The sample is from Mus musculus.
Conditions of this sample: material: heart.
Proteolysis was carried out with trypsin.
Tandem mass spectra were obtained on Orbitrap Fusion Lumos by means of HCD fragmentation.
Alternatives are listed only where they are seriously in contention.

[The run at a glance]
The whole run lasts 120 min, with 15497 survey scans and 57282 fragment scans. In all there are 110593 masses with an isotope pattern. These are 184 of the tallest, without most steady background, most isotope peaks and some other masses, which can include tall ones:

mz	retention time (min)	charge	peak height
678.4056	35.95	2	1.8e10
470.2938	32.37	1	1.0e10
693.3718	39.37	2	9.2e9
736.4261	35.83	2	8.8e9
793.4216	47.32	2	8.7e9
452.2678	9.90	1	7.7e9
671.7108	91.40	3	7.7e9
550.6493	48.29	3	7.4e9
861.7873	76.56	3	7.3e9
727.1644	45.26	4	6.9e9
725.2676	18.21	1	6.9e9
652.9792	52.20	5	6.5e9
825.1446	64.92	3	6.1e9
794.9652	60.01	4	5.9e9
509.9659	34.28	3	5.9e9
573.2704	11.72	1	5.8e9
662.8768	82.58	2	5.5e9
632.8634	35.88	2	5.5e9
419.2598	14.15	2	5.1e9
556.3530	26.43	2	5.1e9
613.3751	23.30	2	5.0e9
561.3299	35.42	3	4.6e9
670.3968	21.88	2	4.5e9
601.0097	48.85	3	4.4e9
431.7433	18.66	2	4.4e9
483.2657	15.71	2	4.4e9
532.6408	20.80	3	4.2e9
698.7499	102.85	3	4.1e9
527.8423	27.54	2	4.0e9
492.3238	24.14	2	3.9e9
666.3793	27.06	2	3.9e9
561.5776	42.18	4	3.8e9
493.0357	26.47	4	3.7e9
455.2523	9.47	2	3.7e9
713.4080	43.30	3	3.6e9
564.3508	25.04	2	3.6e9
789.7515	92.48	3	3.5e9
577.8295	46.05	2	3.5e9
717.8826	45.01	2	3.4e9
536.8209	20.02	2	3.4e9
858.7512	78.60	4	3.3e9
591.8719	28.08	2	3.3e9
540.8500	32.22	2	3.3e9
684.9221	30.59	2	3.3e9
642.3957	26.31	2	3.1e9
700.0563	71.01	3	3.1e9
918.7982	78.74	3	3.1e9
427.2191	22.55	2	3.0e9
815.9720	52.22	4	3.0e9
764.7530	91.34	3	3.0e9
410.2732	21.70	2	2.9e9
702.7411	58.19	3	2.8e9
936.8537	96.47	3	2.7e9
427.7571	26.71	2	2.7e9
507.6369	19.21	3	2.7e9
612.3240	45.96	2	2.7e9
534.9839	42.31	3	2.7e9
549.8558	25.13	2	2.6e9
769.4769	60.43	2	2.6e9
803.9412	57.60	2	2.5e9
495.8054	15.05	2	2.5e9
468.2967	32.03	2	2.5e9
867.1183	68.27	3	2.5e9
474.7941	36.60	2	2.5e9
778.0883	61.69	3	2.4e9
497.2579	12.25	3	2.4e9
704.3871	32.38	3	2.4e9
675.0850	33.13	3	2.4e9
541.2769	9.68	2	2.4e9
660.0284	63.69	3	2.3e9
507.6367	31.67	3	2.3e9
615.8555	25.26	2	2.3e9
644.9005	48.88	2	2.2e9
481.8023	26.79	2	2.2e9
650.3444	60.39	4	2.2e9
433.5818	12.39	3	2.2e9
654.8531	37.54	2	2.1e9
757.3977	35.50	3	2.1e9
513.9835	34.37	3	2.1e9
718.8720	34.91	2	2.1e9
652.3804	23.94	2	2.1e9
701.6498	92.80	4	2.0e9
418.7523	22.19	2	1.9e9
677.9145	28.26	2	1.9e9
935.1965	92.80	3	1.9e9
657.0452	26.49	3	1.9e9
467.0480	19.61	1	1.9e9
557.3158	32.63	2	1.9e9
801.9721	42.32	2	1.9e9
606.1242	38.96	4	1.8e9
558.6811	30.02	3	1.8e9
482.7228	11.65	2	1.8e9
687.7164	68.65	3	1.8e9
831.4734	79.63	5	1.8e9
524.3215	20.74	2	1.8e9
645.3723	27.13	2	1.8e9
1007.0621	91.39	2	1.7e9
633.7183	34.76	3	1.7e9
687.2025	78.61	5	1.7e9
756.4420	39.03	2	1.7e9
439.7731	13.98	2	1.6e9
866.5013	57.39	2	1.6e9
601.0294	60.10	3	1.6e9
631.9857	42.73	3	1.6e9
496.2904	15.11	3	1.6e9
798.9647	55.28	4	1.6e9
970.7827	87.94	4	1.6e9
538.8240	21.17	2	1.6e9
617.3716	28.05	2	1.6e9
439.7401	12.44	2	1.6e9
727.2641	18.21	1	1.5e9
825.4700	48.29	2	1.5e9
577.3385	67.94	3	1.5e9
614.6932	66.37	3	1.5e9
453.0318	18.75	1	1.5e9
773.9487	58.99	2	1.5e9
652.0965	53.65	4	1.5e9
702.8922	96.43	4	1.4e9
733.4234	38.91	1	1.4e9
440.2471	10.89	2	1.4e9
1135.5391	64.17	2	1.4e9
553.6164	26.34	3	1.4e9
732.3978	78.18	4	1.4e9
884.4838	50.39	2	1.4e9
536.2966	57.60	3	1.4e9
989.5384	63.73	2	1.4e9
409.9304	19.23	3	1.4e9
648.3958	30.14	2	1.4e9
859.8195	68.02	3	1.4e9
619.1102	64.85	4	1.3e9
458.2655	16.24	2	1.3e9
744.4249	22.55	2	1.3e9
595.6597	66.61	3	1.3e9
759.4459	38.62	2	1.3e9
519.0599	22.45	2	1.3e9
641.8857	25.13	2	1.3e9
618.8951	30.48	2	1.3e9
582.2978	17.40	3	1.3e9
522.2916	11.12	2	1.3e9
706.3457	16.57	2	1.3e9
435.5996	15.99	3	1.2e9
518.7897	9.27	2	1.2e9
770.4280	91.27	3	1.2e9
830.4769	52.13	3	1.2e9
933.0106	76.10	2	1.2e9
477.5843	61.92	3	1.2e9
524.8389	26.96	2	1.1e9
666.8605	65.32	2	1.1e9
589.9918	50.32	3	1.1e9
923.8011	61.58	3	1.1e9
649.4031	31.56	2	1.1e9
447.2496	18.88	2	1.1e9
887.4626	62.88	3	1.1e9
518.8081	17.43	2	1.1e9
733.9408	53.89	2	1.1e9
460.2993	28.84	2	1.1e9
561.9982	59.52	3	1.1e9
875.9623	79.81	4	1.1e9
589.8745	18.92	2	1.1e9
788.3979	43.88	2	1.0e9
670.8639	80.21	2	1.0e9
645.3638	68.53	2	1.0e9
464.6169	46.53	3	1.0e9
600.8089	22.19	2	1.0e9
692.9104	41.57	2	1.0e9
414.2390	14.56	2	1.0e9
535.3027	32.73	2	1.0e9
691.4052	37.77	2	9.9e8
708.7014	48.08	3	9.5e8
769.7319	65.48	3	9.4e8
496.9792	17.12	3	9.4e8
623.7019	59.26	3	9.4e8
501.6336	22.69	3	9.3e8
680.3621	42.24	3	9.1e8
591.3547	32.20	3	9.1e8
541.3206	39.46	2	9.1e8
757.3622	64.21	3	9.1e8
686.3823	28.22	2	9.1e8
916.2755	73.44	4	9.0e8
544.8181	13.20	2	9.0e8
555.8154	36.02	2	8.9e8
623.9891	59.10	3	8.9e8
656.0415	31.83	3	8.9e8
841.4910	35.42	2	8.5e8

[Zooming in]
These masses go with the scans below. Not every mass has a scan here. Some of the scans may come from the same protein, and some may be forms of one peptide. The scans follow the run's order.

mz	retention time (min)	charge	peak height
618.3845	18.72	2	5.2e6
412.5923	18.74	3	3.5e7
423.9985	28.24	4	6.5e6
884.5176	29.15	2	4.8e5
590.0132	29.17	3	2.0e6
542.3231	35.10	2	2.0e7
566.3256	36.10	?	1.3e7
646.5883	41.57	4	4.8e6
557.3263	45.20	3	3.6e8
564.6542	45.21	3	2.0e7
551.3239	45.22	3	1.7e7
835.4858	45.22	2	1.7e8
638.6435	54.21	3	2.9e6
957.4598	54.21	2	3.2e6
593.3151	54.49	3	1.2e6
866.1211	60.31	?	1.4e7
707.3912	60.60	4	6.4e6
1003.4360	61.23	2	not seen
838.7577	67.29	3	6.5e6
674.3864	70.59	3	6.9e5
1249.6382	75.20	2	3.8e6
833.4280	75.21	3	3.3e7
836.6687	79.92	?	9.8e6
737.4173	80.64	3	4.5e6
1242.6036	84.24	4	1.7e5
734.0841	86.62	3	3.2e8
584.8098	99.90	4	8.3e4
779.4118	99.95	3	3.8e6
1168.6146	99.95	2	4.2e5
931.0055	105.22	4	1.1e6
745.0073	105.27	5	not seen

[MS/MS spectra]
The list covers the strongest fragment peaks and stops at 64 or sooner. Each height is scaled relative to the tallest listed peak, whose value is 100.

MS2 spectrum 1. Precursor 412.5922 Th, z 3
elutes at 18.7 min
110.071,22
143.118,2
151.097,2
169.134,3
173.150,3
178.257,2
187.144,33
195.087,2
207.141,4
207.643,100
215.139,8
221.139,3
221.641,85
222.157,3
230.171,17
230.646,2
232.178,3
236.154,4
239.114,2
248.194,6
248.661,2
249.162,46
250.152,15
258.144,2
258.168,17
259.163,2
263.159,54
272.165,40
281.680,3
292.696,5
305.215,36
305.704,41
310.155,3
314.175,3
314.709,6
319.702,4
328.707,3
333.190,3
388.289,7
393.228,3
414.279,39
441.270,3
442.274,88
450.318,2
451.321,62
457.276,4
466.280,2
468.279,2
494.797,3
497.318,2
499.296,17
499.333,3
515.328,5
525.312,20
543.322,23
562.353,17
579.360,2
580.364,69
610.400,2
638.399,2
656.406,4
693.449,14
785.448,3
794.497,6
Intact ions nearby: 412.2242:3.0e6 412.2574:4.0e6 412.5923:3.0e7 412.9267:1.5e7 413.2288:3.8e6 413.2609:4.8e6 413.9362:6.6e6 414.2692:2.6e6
Peak identities: 281.680 is y2-H2O^2, 305.215 is whole tag, 441.270 is y5^2, 442.274 is b4, 451.321 is y1, 525.312 is b5-H2O, 543.322 is b5, 562.353 is y2-H2O, 580.364 is y2, 638.399 is b6-H2O, 656.406 is b6, 693.449 is y3, 785.448 is b7, 794.497 is y4
Top hit: QLLSTLEK(tmtpro)
Match probability: 90%
Source protein: Myosin-14 (Myh14, Q6URW6)

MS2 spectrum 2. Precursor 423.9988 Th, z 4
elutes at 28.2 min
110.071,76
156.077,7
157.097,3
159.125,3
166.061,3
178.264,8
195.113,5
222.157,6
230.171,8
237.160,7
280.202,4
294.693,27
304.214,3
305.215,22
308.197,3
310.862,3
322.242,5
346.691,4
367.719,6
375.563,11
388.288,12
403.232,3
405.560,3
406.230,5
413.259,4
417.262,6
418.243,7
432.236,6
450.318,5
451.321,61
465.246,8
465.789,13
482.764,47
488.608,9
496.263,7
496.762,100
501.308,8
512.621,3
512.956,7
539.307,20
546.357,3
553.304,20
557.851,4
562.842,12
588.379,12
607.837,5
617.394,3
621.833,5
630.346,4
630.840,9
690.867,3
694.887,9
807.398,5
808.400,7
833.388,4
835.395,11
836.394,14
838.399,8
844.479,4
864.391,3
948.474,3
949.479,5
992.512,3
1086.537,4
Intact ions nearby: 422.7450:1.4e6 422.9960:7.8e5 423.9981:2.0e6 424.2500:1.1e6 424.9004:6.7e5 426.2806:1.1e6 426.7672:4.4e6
Peak identities: 110.071 is imm(H), 294.693 is y2^2, 305.215 is whole tag, 367.719 is b3^2, 432.236 is b4^2, 451.321 is y1, 465.246 is b1, 496.762 is b5^2, 553.304 is b6^2, 588.379 is y2, 621.833 is b7^2, 992.512 is b5
Top hit: (tmtpro)-C(cam)LREEIHK(tmtpro)
Match probability: 99%
Source protein: Transmembrane emp24 domain-containing protein 10 (Tmed10, Q9D1D4)

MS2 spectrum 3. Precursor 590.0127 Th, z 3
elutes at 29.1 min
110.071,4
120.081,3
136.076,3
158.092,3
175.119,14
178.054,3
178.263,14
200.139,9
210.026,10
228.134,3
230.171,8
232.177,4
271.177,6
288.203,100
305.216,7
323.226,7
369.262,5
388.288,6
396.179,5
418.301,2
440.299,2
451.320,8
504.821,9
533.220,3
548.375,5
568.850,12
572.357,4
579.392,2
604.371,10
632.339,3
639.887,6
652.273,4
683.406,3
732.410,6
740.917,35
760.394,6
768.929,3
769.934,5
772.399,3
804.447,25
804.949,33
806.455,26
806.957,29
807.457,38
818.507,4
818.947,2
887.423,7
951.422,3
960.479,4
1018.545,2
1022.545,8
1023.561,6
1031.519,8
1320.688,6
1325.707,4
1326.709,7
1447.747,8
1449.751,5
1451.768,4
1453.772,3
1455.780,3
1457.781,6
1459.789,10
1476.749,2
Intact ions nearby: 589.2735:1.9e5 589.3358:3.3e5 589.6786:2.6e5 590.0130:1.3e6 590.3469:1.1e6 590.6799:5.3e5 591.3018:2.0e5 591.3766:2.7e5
Peak identities: 158.092 is y1-NH3, 175.119 is y1, 271.177 is y2-NH3, 288.203 is y2, 305.216 is whole tag, 369.262 is b1^2, 440.299 is b3^2, 504.821 is b4^2, 568.850 is b5^2, 604.371 is b6^2, 632.339 is y6, 639.887 is b7^2, 683.406 is b8^2, 732.410 is b9-NH3^2, 740.917 is b9^2, 760.394 is y7, 960.479 is y9, 1031.519 is y10
Top hit: (tmtpro)-K(tmtpro)AAEQAASDLR
Match probability: 99%
Source protein: Myosin-14 (Myh14, Q6URW6)

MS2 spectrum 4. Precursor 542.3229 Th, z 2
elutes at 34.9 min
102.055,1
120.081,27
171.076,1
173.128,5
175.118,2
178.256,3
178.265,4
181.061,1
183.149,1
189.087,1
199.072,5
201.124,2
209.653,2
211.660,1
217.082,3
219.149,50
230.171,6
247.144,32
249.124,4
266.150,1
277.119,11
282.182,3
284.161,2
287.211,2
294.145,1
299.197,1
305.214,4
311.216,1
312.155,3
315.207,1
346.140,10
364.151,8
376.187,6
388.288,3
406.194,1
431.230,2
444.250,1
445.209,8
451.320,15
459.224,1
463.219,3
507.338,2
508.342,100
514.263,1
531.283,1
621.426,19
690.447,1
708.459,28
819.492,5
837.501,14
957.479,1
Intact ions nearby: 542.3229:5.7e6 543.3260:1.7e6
Peak identities: 102.055 is imm(E), 120.081 is imm(F), 173.128 is int(SI-CO), 189.087 is int(ES-CO), 199.072 is int(ES-H2O), 201.124 is int(SI), 217.082 is int(ES), 219.149 is a2, 247.144 is b2, 249.124 is int(FE-CO), 277.119 is int(FE), 305.214 is whole tag, 346.140 is int(FES-H2O), 364.151 is int(FES), 376.187 is b3, 445.209 is b4-H2O, 451.320 is y1, 463.219 is b4, 508.342 is y2, 621.426 is y3, 690.447 is y4-H2O, 708.459 is y4, 819.492 is y5-H2O, 837.501 is y5
Top hit: VFESIGK(tmtpro)
Match probability: 98%
Source protein: Prohibitin 1 (Phb1, P67778)

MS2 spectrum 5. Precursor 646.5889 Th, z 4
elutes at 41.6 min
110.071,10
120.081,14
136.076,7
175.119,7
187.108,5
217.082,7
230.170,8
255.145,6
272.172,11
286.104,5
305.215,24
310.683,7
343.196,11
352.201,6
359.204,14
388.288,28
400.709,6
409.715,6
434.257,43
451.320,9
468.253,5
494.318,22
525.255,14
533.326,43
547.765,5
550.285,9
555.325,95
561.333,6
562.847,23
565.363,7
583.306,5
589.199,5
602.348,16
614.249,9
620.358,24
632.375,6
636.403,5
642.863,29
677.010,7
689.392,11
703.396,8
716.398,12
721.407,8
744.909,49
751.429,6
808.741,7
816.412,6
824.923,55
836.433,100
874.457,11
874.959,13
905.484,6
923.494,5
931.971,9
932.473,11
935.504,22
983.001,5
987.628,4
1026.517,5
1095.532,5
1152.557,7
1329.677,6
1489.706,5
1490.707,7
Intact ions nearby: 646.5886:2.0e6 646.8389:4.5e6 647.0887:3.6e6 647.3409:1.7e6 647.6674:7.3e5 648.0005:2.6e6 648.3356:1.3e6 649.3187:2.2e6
Peak identities: 110.071 is imm(H), 120.081 is imm(F), 175.119 is y1, 187.108 is int(VS), 217.082 is int(TD), 255.145 is y2-NH3, 272.172 is y2, 305.215 is whole tag, 359.204 is y3, 434.257 is b1, 494.318 is y6^2, 533.326 is b2, 550.285 is y11^3, 555.325 is y5, 562.847 is y7^2, 583.306 is y12^3, 602.348 is b3-H2O, 620.358 is b3, 642.863 is y8^2, 677.010 is b12^3, 703.396 is b4-H2O, 716.398 is y9^2, 721.407 is b4, 744.909 is y10^2, 816.412 is y11-NH3^2, 824.923 is y11^2, 836.433 is b5, 874.457 is y12^2, 874.959 is y12^2 iso1, 931.971 is y13^2, 932.473 is y13^2 iso1, 935.504 is b6, 987.628 is y6, 1095.532 is b7, 1152.557 is b8
Top hit: (tmtpro)-EVSTDVC(cam)GFC(cam)HK(tmtpro)PVSPR
Match probability: 99%
Source protein: Filamin-binding LIM protein 1 (Fblim1, Q71FD7)

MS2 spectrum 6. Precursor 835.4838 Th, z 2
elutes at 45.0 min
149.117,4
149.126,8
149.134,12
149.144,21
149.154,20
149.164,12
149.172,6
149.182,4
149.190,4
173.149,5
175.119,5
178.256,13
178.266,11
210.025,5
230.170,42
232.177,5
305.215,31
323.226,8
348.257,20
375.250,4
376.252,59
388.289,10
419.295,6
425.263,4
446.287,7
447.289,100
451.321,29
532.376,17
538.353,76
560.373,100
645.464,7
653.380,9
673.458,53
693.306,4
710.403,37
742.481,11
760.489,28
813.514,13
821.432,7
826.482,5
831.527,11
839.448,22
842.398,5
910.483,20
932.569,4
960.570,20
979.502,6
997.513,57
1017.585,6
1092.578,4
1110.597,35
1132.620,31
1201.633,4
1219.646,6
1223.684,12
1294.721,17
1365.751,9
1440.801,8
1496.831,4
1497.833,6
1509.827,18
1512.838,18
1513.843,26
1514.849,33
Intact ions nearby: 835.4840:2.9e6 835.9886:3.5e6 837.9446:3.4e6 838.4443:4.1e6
Peak identities: 305.215 is whole tag, 348.257 is a1, 376.252 is b1, 419.295 is a2, 447.289 is b2, 451.321 is y1, 532.376 is a3, 538.353 is y2, 560.373 is b3, 645.464 is a4, 653.380 is y3, 673.458 is b4, 710.403 is y4, 742.481 is b5-H2O, 760.489 is b5, 813.514 is b6-H2O, 821.432 is y5-H2O, 826.482 is precursor-H2O^2, 831.527 is b6, 839.448 is y5, 910.483 is y6, 932.569 is a7, 960.570 is b7, 979.502 is y7-H2O, 997.513 is y7, 1017.585 is b8, 1092.578 is y8-H2O, 1110.597 is y8, 1132.620 is b9, 1201.633 is b10-H2O, 1219.646 is b10, 1223.684 is y9, 1294.721 is y10
Top hit: (tmtpro)-AAIISAEGDSK(tmtpro)
Match probability: 99%
Source protein: Prohibitin 1 (Phb1, P67778)

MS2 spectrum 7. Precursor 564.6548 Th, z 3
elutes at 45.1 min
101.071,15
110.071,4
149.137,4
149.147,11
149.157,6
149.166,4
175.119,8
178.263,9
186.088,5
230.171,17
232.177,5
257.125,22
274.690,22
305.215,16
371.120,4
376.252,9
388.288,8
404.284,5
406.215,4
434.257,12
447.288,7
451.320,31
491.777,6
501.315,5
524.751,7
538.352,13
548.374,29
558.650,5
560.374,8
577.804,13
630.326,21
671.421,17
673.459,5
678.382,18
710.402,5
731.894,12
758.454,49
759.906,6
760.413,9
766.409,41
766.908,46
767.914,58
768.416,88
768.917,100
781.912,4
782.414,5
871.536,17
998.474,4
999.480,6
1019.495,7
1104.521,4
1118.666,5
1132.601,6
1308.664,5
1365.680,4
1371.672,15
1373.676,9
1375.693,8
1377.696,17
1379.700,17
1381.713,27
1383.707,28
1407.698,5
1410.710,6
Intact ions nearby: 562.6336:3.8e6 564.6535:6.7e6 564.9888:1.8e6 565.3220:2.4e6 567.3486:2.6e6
Peak identities: 305.215 is whole tag, 376.252 is b1, 447.288 is b2, 451.320 is y1, 538.352 is y2, 558.650 is precursor-H2O^3, 560.374 is b3, 673.459 is b4, 710.402 is y4, 1019.495 is y7
Top hit: (tmtpro)-AAIISAEGDSK(tmtpro) plus a sodium ion in place of a proton (+21.982 Da), site not determined
Match probability: 40%
Could also be: none of these (60%)
Source protein: Prohibitin 1 (Phb1, P67778), if the peptide is right

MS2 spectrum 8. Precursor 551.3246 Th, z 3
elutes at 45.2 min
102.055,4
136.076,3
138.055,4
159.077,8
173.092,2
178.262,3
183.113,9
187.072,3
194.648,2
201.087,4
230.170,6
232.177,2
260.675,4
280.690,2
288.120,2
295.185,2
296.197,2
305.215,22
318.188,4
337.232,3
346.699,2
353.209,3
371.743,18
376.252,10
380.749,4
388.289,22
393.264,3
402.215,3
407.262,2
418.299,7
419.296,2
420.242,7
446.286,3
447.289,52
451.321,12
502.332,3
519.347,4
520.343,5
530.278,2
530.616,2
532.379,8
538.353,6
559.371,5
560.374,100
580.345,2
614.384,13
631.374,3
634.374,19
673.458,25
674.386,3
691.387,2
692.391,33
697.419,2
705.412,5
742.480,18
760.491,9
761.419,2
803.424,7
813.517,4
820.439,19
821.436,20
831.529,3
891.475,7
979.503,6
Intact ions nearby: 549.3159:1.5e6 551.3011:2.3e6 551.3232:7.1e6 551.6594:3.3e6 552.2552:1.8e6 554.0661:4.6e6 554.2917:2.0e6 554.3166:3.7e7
Against scan 6, the neutral mass is about 18.00 Da lighter. Shared peaks include scan 6's b1, b2, b3, b4, b5, b6 and y1. Shifted by that mass: scan 6's y2 to 520.343, y4 to 692.391, y5 to 821.436, y7 to 979.503.
Peak identities: 102.055 is imm(E), 159.077 is int(SA), 173.092 is int(AE-CO), 187.072 is int(EG), 201.087 is int(AE), 260.675 is y2^2, 288.120 is int(SAE), 305.215 is whole tag, 318.188 is y3^2, 346.699 is y4^2, 376.252 is b1, 402.215 is y5-H2O^2, 419.296 is a2, 447.289 is b2, 451.321 is y1, 502.332 is y2-H2O, 520.343 is y2, 532.379 is a3, 560.374 is b3, 673.458 is b4, 674.386 is y4-H2O, 692.391 is y4, 742.480 is b5-H2O, 760.491 is b5, 803.424 is y5-H2O, 813.517 is b6-H2O, 821.436 is y5, 831.529 is b6, 979.503 is y7
Top hit: (tmtpro)-AAIISAEGDS(-h2o)K(tmtpro)
Match probability: 60%
Could also be: (tmtpro)-AAIISAEGD(-h2o)SK(tmtpro) (30%)
Source protein: Prohibitin 1 (Phb1, P67778)

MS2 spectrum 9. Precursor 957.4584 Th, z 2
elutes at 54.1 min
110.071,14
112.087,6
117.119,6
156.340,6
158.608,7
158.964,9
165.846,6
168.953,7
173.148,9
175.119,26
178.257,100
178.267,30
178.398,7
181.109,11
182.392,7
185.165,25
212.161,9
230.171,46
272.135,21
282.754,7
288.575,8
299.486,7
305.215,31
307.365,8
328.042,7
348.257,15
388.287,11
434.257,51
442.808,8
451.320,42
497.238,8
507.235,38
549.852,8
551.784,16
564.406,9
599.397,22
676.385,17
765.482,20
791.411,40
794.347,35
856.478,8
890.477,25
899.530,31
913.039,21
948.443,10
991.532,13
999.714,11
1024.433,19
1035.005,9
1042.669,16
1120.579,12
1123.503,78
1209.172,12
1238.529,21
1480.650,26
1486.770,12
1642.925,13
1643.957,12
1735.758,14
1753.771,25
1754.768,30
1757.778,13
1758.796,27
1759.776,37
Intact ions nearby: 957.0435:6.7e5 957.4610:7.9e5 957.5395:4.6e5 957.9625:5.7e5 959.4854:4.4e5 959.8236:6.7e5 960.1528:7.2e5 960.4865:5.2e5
Peak identities: 112.087 is imm(R-NH3), 175.119 is y1, 272.135 is y2-NH3, 305.215 is whole tag, 434.257 is b1, 507.235 is y4, 676.385 is b3, 791.411 is b4, 794.347 is y7, 890.477 is b5, 948.443 is precursor-H2O^2, 991.532 is b6, 1024.433 is y9, 1120.579 is b7, 1123.503 is y10, 1238.529 is y11, 1480.650 is y13
Top hit: (tmtpro)-ELEDVTESAESMNR
Match probability: 99%
Source protein: Myosin-14 (Myh14, Q6URW6)

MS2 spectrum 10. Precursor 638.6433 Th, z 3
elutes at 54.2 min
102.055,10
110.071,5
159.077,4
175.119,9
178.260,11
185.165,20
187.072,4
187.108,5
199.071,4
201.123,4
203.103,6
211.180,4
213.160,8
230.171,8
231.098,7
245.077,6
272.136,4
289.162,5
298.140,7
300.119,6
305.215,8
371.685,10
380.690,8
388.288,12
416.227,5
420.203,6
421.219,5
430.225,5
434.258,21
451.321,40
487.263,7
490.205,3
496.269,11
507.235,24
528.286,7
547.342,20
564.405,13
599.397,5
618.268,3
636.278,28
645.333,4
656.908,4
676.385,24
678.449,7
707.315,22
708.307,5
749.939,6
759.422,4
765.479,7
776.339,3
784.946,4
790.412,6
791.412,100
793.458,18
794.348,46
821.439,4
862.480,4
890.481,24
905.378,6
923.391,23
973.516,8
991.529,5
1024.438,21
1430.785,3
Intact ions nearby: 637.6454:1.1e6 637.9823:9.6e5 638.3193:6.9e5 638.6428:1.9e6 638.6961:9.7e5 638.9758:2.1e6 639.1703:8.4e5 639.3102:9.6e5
Same neutral mass as scan 9, in a different charge state and at about the same time. Recurring here: scan 9's b3, b4, b5, b6, y1, y4, y7 and y9.
Peak identities: 102.055 is imm(E), 159.077 is int(SA), 175.119 is y1, 201.123 is int(VT), 203.103 is int(TE-CO), 231.098 is int(TE), 245.077 is int(ED), 272.136 is y2-NH3, 289.162 is y2, 305.215 is whole tag, 420.203 is y3, 434.258 is b1, 490.205 is y4-NH3, 507.235 is y4, 547.342 is b2, 618.268 is y5-H2O, 636.278 is y5, 676.385 is b3, 707.315 is y6, 776.339 is y7-H2O, 791.412 is b4, 794.348 is y7, 862.480 is a5, 890.481 is b5, 905.378 is y8-H2O, 923.391 is y8, 973.516 is b6-H2O, 991.529 is b6, 1024.438 is y9
Top hit: (tmtpro)-ELEDVTESAESMNR
Match probability: 99%
Source protein: Myosin-14 (Myh14, Q6URW6)

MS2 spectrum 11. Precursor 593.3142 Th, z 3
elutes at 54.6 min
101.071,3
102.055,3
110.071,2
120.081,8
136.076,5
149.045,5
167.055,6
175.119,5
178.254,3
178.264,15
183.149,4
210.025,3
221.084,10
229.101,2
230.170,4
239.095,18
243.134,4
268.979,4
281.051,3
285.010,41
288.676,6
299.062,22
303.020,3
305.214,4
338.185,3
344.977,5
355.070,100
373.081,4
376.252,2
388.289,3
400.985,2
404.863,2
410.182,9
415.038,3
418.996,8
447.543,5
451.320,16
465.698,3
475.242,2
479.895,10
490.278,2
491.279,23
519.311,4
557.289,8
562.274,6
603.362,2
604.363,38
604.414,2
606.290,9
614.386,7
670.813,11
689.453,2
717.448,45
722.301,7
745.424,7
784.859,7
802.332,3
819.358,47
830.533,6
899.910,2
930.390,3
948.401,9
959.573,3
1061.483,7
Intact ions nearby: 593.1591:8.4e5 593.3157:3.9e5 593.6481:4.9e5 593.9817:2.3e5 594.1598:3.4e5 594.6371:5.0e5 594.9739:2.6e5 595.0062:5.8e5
Peak identities: 102.055 is imm(E), 110.071 is imm(H), 136.076 is imm(Y), 175.119 is y1, 305.214 is whole tag, 338.185 is y2, 376.252 is b1, 410.182 is y6^2, 465.698 is y7-H2O^2, 475.242 is y3, 491.279 is b2, 562.274 is y4, 604.363 is b3, 689.453 is a4, 717.448 is b4, 722.301 is y5, 802.332 is y6-NH3, 819.358 is y6, 830.533 is b5, 930.390 is y7-H2O, 948.401 is y7, 959.573 is b6, 1061.483 is y8
Top hit: (tmtpro)-ADLLLEPC(cam)SHYR
Match probability: 99%
Source protein: Myosin-14 (Myh14, Q6URW6)

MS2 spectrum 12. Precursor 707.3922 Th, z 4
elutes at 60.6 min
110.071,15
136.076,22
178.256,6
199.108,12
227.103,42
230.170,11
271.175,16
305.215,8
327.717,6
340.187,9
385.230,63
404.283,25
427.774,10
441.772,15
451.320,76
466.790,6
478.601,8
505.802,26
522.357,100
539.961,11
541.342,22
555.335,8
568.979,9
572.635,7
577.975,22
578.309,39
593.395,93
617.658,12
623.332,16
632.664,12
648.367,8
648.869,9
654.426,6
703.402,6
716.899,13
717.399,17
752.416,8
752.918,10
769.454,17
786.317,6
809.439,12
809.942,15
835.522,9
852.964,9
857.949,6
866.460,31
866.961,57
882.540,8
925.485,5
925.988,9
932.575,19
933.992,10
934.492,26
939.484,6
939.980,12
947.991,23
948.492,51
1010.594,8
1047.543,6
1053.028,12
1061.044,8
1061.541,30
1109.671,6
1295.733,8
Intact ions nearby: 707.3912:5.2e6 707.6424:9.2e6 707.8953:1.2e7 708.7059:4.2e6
Peak identities: 110.071 is imm(H), 136.076 is imm(Y), 199.108 is int(PE-CO), 227.103 is int(PE), 271.175 is b2^2, 305.215 is whole tag, 327.717 is b3^2, 340.187 is int(PEI), 385.230 is b4^2, 404.283 is b1, 441.772 is b5^2, 451.320 is y1, 466.790 is y6^2, 505.802 is b6^2, 522.357 is y2, 539.961 is b12^3, 541.342 is b2, 555.335 is b7^2, 577.975 is b13^3, 578.309 is b13^3 iso1, 593.395 is y3, 648.367 is b9^2, 648.869 is b9^2 iso1, 654.426 is b3, 716.899 is b10^2, 717.399 is b10^2 iso1, 752.416 is b11^2, 752.918 is b11^2 iso1, 769.454 is b4, 809.439 is b12^2, 809.942 is b12^2 iso1, 835.522 is y5, 857.949 is b13-NH3^2, 866.460 is b13^2, 866.961 is b13^2 iso1, 882.540 is b5, 932.575 is y6, 939.484 is b14-NH3^2, 939.980 is b14-NH3^2 iso1, 947.991 is b14^2, 948.492 is b14^2 iso1, 1010.594 is b6, 1061.044 is b16^2, 1109.671 is b7, 1295.733 is b9
Top hit: (tmtpro)-VHLDIQVGEHANNYPEIAAK(tmtpro)
Match probability: 99%
Source protein: Transmembrane emp24 domain-containing protein 4 (Tmed4, Q8R1V4)

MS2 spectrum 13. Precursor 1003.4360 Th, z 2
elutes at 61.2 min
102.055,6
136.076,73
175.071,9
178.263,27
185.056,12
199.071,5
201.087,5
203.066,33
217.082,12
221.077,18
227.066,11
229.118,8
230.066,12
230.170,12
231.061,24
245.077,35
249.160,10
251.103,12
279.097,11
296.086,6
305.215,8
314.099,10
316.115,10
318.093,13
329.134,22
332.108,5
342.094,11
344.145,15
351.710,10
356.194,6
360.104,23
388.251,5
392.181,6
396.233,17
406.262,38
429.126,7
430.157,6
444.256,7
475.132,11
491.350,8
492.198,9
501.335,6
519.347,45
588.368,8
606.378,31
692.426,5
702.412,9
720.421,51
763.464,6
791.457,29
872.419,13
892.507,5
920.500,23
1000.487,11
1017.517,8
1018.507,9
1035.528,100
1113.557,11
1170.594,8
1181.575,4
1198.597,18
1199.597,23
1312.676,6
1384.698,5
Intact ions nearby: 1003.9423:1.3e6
Peak identities: 102.055 is imm(E), 136.076 is imm(Y), 201.087 is int(AE), 203.066 is y2-H2O, 217.082 is int(ED-CO), 221.077 is y2, 227.066 is int(ED-H2O), 229.118 is int(LD), 231.061 is int(DD), 245.077 is int(ED), 251.103 is int(DY-CO), 279.097 is int(DY), 305.215 is whole tag, 314.099 is int(EDS-H2O), 316.115 is int(AED), 318.093 is y3-H2O, 332.108 is int(EDS), 342.094 is int(DDE-H2O), 344.145 is int(LDD), 360.104 is int(DDE), 392.181 is int(DYL), 406.262 is b1, 430.157 is int(NAED), 475.132 is int(DDED), 491.350 is a2, 501.335 is b2-H2O, 519.347 is b2, 588.368 is b3-H2O, 606.378 is b3, 692.426 is a4, 702.412 is b4-H2O, 720.421 is b4, 763.464 is a5, 791.457 is b5, 892.507 is a6, 920.500 is b6, 1017.517 is b7-H2O, 1018.507 is b7-NH3, 1035.528 is b7, 1170.594 is a8, 1181.575 is b8-NH3, 1198.597 is b8, 1199.597 is b8 iso1
Top hit: (tmtpro)-TLSNAEDYLDDEDSD
Match probability: 99%
Source protein: Osteoclast-stimulating factor 1 (Ostf1, Q62422)

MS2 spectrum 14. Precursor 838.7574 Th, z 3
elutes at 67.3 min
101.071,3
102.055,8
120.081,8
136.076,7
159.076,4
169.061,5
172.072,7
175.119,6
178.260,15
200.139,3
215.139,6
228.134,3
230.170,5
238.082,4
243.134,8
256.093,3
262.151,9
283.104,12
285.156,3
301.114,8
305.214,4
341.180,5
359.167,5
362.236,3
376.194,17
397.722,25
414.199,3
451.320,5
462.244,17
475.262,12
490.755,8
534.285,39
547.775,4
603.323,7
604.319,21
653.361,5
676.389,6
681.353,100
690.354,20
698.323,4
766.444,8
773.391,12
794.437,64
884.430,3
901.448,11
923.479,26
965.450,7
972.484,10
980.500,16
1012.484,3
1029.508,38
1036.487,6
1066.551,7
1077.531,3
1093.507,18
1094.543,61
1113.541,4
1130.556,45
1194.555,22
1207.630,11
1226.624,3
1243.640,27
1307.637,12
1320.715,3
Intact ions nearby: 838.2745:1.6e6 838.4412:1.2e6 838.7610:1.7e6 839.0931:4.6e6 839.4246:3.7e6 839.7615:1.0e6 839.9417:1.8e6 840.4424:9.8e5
Peak identities: 101.071 is imm(Q), 102.055 is imm(E), 120.081 is imm(F), 159.076 is int(TG), 172.072 is int(GN), 175.119 is y1, 200.139 is int(NI-CO), 215.139 is int(IT), 228.134 is int(NI), 243.134 is int(LE), 262.151 is y2, 283.104 is int(EGN-H2O), 285.156 is int(GNI), 301.114 is int(EGN), 305.214 is whole tag, 359.167 is y3-NH3, 362.236 is b1, 376.194 is y3, 414.199 is int(LEGN), 475.262 is y4, 534.285 is b3, 603.323 is y5, 653.361 is a4, 681.353 is b4, 690.354 is y6, 766.444 is a5, 773.391 is y7-CH4SO, 794.437 is b5, 901.448 is y8-CH4SO, 923.479 is b6, 965.450 is y8, 972.484 is y9-CH4SO, 980.500 is b7, 1029.508 is y10-CH4SO, 1036.487 is y9, 1066.551 is a8, 1093.507 is y10, 1094.543 is b8, 1130.556 is y11-CH4SO, 1194.555 is y11, 1207.630 is b9, 1243.640 is y12-CH4SO, 1307.637 is y12, 1320.715 is b10
Top hit: (tmtpro)-GGDFLEGNIITGAQM(ox)SQVNSR
Match probability: 99%
Source protein: Peroxisomal acyl-coenzyme A oxidase 1 (Acox1, Q9R0H0)

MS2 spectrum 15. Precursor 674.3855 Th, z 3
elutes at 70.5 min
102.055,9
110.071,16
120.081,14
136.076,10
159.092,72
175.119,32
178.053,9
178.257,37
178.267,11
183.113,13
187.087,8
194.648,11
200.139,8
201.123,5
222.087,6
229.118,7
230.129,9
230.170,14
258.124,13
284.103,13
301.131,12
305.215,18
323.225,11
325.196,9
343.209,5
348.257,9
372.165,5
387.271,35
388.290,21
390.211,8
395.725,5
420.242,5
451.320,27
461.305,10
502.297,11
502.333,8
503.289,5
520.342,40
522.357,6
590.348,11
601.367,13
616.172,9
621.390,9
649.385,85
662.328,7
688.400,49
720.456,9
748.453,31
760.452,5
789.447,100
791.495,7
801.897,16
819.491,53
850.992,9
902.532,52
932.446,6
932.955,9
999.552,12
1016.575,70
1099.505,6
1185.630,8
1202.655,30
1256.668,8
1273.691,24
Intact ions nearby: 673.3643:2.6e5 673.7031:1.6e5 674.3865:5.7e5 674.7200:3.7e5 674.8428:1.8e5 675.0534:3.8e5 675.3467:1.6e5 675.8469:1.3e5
Peak identities: 102.055 is imm(E), 159.092 is imm(W), 175.119 is y1, 201.123 is int(EV-CO), 229.118 is int(EV), 230.129 is int(AW-CO), 258.124 is int(AW), 301.131 is int(WN), 305.215 is whole tag, 325.196 is b3^2, 372.165 is int(AWN), 387.271 is y3, 502.297 is y4, 502.333 is b2-H2O, 503.289 is b6^2, 520.342 is b2, 601.367 is y5, 621.390 is a3, 649.385 is b3, 688.400 is y6, 720.456 is a4, 748.453 is b4, 789.447 is y7, 791.495 is a5, 819.491 is b5, 902.532 is y8, 999.552 is y9-NH3, 1016.575 is y9, 1185.630 is y10-NH3, 1202.655 is y10, 1256.668 is y11-NH3, 1273.691 is y11
Top hit: SK(tmtpro)EVAWNLTSVDLVR
Match probability: 99%
Source protein: Peroxisomal acyl-coenzyme A oxidase 1 (Acox1, Q9R0H0)

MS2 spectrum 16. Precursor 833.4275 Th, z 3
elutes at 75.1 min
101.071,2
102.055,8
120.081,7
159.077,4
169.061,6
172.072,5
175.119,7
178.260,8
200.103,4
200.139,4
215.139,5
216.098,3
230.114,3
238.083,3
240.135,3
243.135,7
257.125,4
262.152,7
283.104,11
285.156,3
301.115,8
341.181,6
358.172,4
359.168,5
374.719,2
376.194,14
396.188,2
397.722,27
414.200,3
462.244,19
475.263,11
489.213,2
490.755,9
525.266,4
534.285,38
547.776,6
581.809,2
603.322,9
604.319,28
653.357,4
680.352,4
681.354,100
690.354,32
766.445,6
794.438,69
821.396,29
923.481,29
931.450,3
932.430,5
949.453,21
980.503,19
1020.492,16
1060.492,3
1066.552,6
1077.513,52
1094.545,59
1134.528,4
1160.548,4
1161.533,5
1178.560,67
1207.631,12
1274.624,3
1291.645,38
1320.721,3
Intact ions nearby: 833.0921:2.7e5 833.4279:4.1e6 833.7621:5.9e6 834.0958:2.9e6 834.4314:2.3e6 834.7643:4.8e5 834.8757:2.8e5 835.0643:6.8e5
Compared with scan 14, this peptide measures about 15.99 Da lighter. The peaks in common include that scan's b9, b10, y1, y2, y3, y4, y5 and y6. Shifted by that mass: that scan's y8 to 949.453, y9 to 1020.492, y10 to 1077.513, y11 to 1178.560, y12 to 1291.645.
Peak identities: 101.071 is imm(Q), 102.055 is imm(E), 120.081 is imm(F), 159.077 is int(TG), 172.072 is int(GN), 175.119 is y1, 200.103 is int(AQ), 215.139 is int(IT), 216.098 is int(SQ), 230.114 is int(TGA), 243.135 is int(LE), 257.125 is int(GAQ), 262.152 is y2, 283.104 is int(EGN-H2O), 285.156 is int(GNI), 301.115 is int(EGN), 358.172 is int(TGAQ), 359.168 is y3-NH3, 376.194 is y3, 414.200 is int(LEGN), 475.263 is y4, 534.285 is b3, 603.322 is y5, 653.357 is a4, 681.354 is b4, 690.354 is y6, 766.445 is a5, 794.438 is b5, 821.396 is y7, 923.481 is b6, 931.450 is y8-H2O, 932.430 is y8-NH3, 949.453 is y8, 980.503 is b7, 1020.492 is y9, 1060.492 is y10-NH3, 1066.552 is a8, 1077.513 is y10, 1094.545 is b8, 1160.548 is y11-H2O, 1161.533 is y11-NH3, 1178.560 is y11, 1207.631 is b9, 1274.624 is y12-NH3, 1291.645 is y12, 1320.721 is b10
Top hit: (tmtpro)-GGDFLEGNIITGAQMSQVNSR
Match probability: 99%
Source protein: Peroxisomal acyl-coenzyme A oxidase 1 (Acox1, Q9R0H0)

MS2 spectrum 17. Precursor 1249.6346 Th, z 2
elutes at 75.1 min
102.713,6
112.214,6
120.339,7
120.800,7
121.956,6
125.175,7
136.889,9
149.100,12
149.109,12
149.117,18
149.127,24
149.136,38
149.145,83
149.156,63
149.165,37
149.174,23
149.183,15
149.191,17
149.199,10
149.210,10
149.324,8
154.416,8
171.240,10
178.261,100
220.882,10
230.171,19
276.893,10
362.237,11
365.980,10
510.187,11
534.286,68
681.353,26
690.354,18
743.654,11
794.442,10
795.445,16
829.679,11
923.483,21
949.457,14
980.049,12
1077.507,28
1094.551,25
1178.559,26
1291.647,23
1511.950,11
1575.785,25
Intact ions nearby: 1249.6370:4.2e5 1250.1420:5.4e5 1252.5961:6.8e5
The same neutral mass as scan 16, in a different charge state and at about the same time. Shared peaks include that scan's b5, b6, b8, y6, y8, y10, y11 and y12.
Peak identities: 362.237 is b1, 534.286 is b3, 681.353 is b4, 690.354 is y6, 794.442 is b5, 923.483 is b6, 949.457 is y8, 1077.507 is y10, 1094.551 is b8, 1178.559 is y11, 1291.647 is y12, 1575.785 is y15
Top hit: (tmtpro)-GGDFLEGNIITGAQMSQVNSR
Match probability: 99%
Source protein: Peroxisomal acyl-coenzyme A oxidase 1 (Acox1, Q9R0H0)

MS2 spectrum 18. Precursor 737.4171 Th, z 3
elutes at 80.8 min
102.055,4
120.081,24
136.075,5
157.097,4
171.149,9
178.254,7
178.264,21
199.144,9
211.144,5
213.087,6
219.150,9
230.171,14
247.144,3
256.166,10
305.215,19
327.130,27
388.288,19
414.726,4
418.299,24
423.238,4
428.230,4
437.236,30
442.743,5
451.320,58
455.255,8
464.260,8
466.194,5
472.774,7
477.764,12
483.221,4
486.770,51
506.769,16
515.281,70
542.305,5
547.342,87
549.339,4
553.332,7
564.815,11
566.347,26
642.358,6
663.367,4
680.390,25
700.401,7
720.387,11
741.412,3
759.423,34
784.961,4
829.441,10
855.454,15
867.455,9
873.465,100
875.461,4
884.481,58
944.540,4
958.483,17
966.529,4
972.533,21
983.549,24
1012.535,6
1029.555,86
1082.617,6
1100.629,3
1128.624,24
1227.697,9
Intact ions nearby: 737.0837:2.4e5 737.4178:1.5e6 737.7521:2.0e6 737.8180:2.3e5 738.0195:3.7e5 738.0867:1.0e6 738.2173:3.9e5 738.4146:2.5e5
Peak identities: no ion series assigned
Top hit: not identified

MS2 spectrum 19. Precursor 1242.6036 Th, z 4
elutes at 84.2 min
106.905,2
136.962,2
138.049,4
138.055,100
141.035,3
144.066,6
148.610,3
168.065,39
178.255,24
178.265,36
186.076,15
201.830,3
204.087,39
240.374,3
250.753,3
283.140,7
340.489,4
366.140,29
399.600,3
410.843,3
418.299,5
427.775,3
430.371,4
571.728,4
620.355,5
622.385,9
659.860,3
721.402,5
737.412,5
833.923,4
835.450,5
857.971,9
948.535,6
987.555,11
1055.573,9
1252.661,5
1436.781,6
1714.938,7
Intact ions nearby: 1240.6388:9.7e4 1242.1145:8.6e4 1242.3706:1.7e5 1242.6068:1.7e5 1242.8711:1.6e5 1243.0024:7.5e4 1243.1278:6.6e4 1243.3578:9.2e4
Peak identities: no ion series assigned
Top hit: no reliable match

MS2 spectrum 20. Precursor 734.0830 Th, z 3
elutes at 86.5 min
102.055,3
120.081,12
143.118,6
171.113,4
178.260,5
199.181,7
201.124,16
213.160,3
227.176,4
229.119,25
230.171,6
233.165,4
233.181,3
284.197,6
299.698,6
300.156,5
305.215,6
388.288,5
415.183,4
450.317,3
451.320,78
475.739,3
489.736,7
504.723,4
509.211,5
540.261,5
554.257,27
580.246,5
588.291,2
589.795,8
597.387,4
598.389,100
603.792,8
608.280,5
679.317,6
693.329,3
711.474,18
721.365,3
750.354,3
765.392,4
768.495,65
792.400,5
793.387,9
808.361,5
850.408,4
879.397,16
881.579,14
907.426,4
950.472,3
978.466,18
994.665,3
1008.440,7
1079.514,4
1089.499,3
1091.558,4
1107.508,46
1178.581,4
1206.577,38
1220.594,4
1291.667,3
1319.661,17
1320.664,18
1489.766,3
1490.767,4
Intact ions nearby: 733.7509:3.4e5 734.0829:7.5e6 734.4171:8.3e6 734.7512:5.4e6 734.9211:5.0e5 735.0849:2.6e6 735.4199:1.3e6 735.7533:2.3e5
Peak identities: no ion series assigned
Top hit: unidentified

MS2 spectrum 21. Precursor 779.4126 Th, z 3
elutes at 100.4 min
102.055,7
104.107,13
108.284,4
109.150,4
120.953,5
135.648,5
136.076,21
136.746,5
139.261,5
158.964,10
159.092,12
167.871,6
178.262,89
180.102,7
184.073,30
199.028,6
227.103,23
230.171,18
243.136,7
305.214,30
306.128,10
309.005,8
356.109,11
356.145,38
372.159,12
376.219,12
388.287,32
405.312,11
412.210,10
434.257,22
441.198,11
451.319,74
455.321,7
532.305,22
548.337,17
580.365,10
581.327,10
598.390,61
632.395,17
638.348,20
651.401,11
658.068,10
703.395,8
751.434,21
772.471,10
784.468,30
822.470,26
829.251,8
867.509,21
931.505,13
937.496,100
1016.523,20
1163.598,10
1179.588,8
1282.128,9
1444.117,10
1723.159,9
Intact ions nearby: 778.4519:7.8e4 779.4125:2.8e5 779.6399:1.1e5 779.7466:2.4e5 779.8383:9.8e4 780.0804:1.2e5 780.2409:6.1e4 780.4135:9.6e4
Peak identities: 102.055 is imm(E), 159.092 is imm(W), 227.103 is int(PE), 243.136 is int(EI), 305.214 is whole tag, 356.145 is int(PEE), 434.257 is b1, 451.319 is y1, 581.327 is b2, 598.390 is y2, 638.348 is b3, 751.434 is b4, 784.468 is y3, 822.470 is b5, 867.509 is y4-CH4SO, 931.505 is y4, 937.496 is b6, 1163.598 is b8
Top hit: (tmtpro)-EFGIADPEEIM(ox)WFK(tmtpro)
Match probability: 99%
Source protein: Peroxisomal acyl-coenzyme A oxidase 1 (Acox1, Q9R0H0)

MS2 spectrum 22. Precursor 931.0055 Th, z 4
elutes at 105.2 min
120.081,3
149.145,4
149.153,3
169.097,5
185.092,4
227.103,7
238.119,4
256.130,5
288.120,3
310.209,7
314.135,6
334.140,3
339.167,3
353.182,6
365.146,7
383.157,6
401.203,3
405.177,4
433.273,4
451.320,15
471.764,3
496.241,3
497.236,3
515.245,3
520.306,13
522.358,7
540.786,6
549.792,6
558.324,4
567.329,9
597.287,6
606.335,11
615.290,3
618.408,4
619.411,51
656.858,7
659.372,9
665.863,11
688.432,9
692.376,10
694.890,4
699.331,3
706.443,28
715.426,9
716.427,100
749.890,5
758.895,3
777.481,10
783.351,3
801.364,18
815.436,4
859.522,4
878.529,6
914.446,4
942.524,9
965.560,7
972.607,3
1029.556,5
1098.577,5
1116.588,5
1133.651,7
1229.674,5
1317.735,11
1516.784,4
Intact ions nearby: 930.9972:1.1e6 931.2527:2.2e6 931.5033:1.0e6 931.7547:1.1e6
Peak identities: 120.081 is imm(F), 169.097 is int(AP), 185.092 is int(SP), 227.103 is int(PE), 238.119 is int(ASP-H2O), 256.130 is int(ASP), 288.120 is int(TAD), 310.209 is y3^2, 314.135 is int(PES), 334.140 is int(DAF), 353.182 is int(APSP), 401.203 is int(LTAD), 405.177 is int(DAFA), 433.273 is b2, 451.320 is y1, 515.245 is int(PASTAS), 520.306 is b3, 522.358 is y2, 558.324 is y9-H2O^2, 567.329 is y9^2, 597.287 is int(PVPESS), 619.411 is y3, 659.372 is y11^2, 688.432 is y4-H2O, 694.890 is y12^2, 706.443 is y4, 716.427 is b5, 777.481 is y5, 878.529 is y6, 942.524 is b7, 965.560 is y7, 1029.556 is b8, 1098.577 is b9-H2O, 1116.588 is b9, 1133.651 is y9, 1229.674 is b10, 1317.735 is y11, 1516.784 is b13
Top hit: (tmtpro)-GASPVPESSLTADLLSVDAFAAPSPASTASPAK(tmtpro)
Match probability: 99%
Source protein: Clathrin coat assembly protein AP180 (Snap91, Q61548)

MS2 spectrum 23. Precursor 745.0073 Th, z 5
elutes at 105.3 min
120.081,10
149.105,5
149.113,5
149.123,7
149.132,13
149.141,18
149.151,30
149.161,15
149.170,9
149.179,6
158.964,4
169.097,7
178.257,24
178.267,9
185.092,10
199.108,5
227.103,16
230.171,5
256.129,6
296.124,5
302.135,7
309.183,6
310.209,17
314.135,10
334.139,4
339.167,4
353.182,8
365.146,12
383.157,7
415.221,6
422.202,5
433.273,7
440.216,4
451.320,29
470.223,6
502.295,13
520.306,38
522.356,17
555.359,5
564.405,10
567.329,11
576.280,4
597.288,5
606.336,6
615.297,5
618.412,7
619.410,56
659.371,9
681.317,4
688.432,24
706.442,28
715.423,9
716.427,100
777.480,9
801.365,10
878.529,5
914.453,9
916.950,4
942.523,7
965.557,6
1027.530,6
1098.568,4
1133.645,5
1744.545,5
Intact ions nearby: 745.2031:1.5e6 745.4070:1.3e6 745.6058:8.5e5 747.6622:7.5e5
Same neutral mass as scan 22, at another charge and at about the same time. Shared peaks include scan 22's y3^2, y4, y5, y6, y7, y9, y9^2 and y11^2.
Peak identities: 120.081 is imm(F), 169.097 is int(AP), 185.092 is int(SP), 199.108 is int(PE-CO), 227.103 is int(PE), 256.129 is int(ASP), 296.124 is int(PES-H2O), 302.135 is int(SVD), 310.209 is y3^2, 314.135 is int(PES), 334.139 is int(DAF), 353.182 is int(APSP), 415.221 is int(LSVD), 433.273 is b2, 440.216 is int(PSPAS), 451.320 is y1, 502.295 is b3-H2O, 520.306 is b3, 522.356 is y2, 567.329 is y9^2, 597.288 is int(PVPESS), 615.297 is int(PESSLT), 619.410 is y3, 659.371 is y11^2, 688.432 is y4-H2O, 706.442 is y4, 716.427 is b5, 777.480 is y5, 878.529 is y6, 942.523 is b7, 965.557 is y7, 1098.568 is b9-H2O, 1133.645 is y9
Top hit: (tmtpro)-GASPVPESSLTADLLSVDAFAAPSPASTASPAK(tmtpro)
Match probability: 90%
Source protein: Clathrin coat assembly protein AP180 (Snap91, Q61548)

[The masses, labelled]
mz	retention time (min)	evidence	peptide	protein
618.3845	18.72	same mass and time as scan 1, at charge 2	QLLSTLEK(tmtpro)	Myh14
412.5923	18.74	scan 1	QLLSTLEK(tmtpro)	Myh14
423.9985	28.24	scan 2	(tmtpro)-C(cam)LREEIHK(tmtpro)	Tmed10
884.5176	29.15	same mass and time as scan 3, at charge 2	(tmtpro)-K(tmtpro)AAEQAASDLR	Myh14
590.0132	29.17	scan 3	(tmtpro)-K(tmtpro)AAEQAASDLR	Myh14
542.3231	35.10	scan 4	VFESIGK(tmtpro)	Phb1
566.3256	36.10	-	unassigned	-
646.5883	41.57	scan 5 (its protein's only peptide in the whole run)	(tmtpro)-EVSTDVC(cam)GFC(cam)HK(tmtpro)PVSPR	Fblim1 (rests on one peptide)
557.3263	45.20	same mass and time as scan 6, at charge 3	(tmtpro)-AAIISAEGDSK(tmtpro)	Phb1
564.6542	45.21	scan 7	(tmtpro)-AAIISAEGDSK(tmtpro), carrying a sodium ion in place of a proton (+21.982 Da) at an undetermined site (only a guess)	Phb1, if the peptide is right
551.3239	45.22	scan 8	(tmtpro)-AAIISAEGDS(-h2o)K(tmtpro) (site uncertain)	Phb1
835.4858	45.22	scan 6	(tmtpro)-AAIISAEGDSK(tmtpro)	Phb1
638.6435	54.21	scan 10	(tmtpro)-ELEDVTESAESMNR	Myh14
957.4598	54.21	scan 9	(tmtpro)-ELEDVTESAESMNR	Myh14
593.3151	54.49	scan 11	(tmtpro)-ADLLLEPC(cam)SHYR	Myh14
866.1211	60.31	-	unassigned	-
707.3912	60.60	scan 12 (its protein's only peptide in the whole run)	(tmtpro)-VHLDIQVGEHANNYPEIAAK(tmtpro)	Tmed4 (rests on one peptide)
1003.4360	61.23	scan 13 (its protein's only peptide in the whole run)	(tmtpro)-TLSNAEDYLDDEDSD	Ostf1 (rests on one peptide)
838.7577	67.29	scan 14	(tmtpro)-GGDFLEGNIITGAQM(ox)SQVNSR	Acox1
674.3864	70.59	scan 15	SK(tmtpro)EVAWNLTSVDLVR	Acox1
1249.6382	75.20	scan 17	(tmtpro)-GGDFLEGNIITGAQMSQVNSR	Acox1
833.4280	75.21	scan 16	(tmtpro)-GGDFLEGNIITGAQMSQVNSR	Acox1
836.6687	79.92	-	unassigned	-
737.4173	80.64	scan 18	unassigned	-
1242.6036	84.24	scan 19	unassigned	-
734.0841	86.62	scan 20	unassigned	-
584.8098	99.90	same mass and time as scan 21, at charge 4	(tmtpro)-EFGIADPEEIM(ox)WFK(tmtpro)	Acox1
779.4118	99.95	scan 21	(tmtpro)-EFGIADPEEIM(ox)WFK(tmtpro)	Acox1
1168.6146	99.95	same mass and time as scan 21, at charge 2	(tmtpro)-EFGIADPEEIM(ox)WFK(tmtpro)	Acox1
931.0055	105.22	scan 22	(tmtpro)-GASPVPESSLTADLLSVDAFAAPSPASTASPAK(tmtpro)	Snap91
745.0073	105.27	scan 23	(tmtpro)-GASPVPESSLTADLLSVDAFAAPSPASTASPAK(tmtpro)	Snap91

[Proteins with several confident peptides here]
- Scans 1, 3, 9, 10 and 11: 4 peptides of Myosin-14 (Myh14, Q6URW6). These scans cover residues 321-332, 1462-1469, 1556-1566 and 1927-1940 of its 2000 residues.
- Scans 4, 6 and 8: 2 peptides of Prohibitin 1 (Phb1, P67778). These scans cover residues 5-11 and 209-219 of its 272 residues. Scan 7 may belong here too.
- Scans 14, 15, 16, 17 and 21: 3 peptides of Peroxisomal acyl-coenzyme A oxidase 1 (Acox1, Q9R0H0). These scans cover residues 76-89, 511-525 and 571-591 of its 661 residues.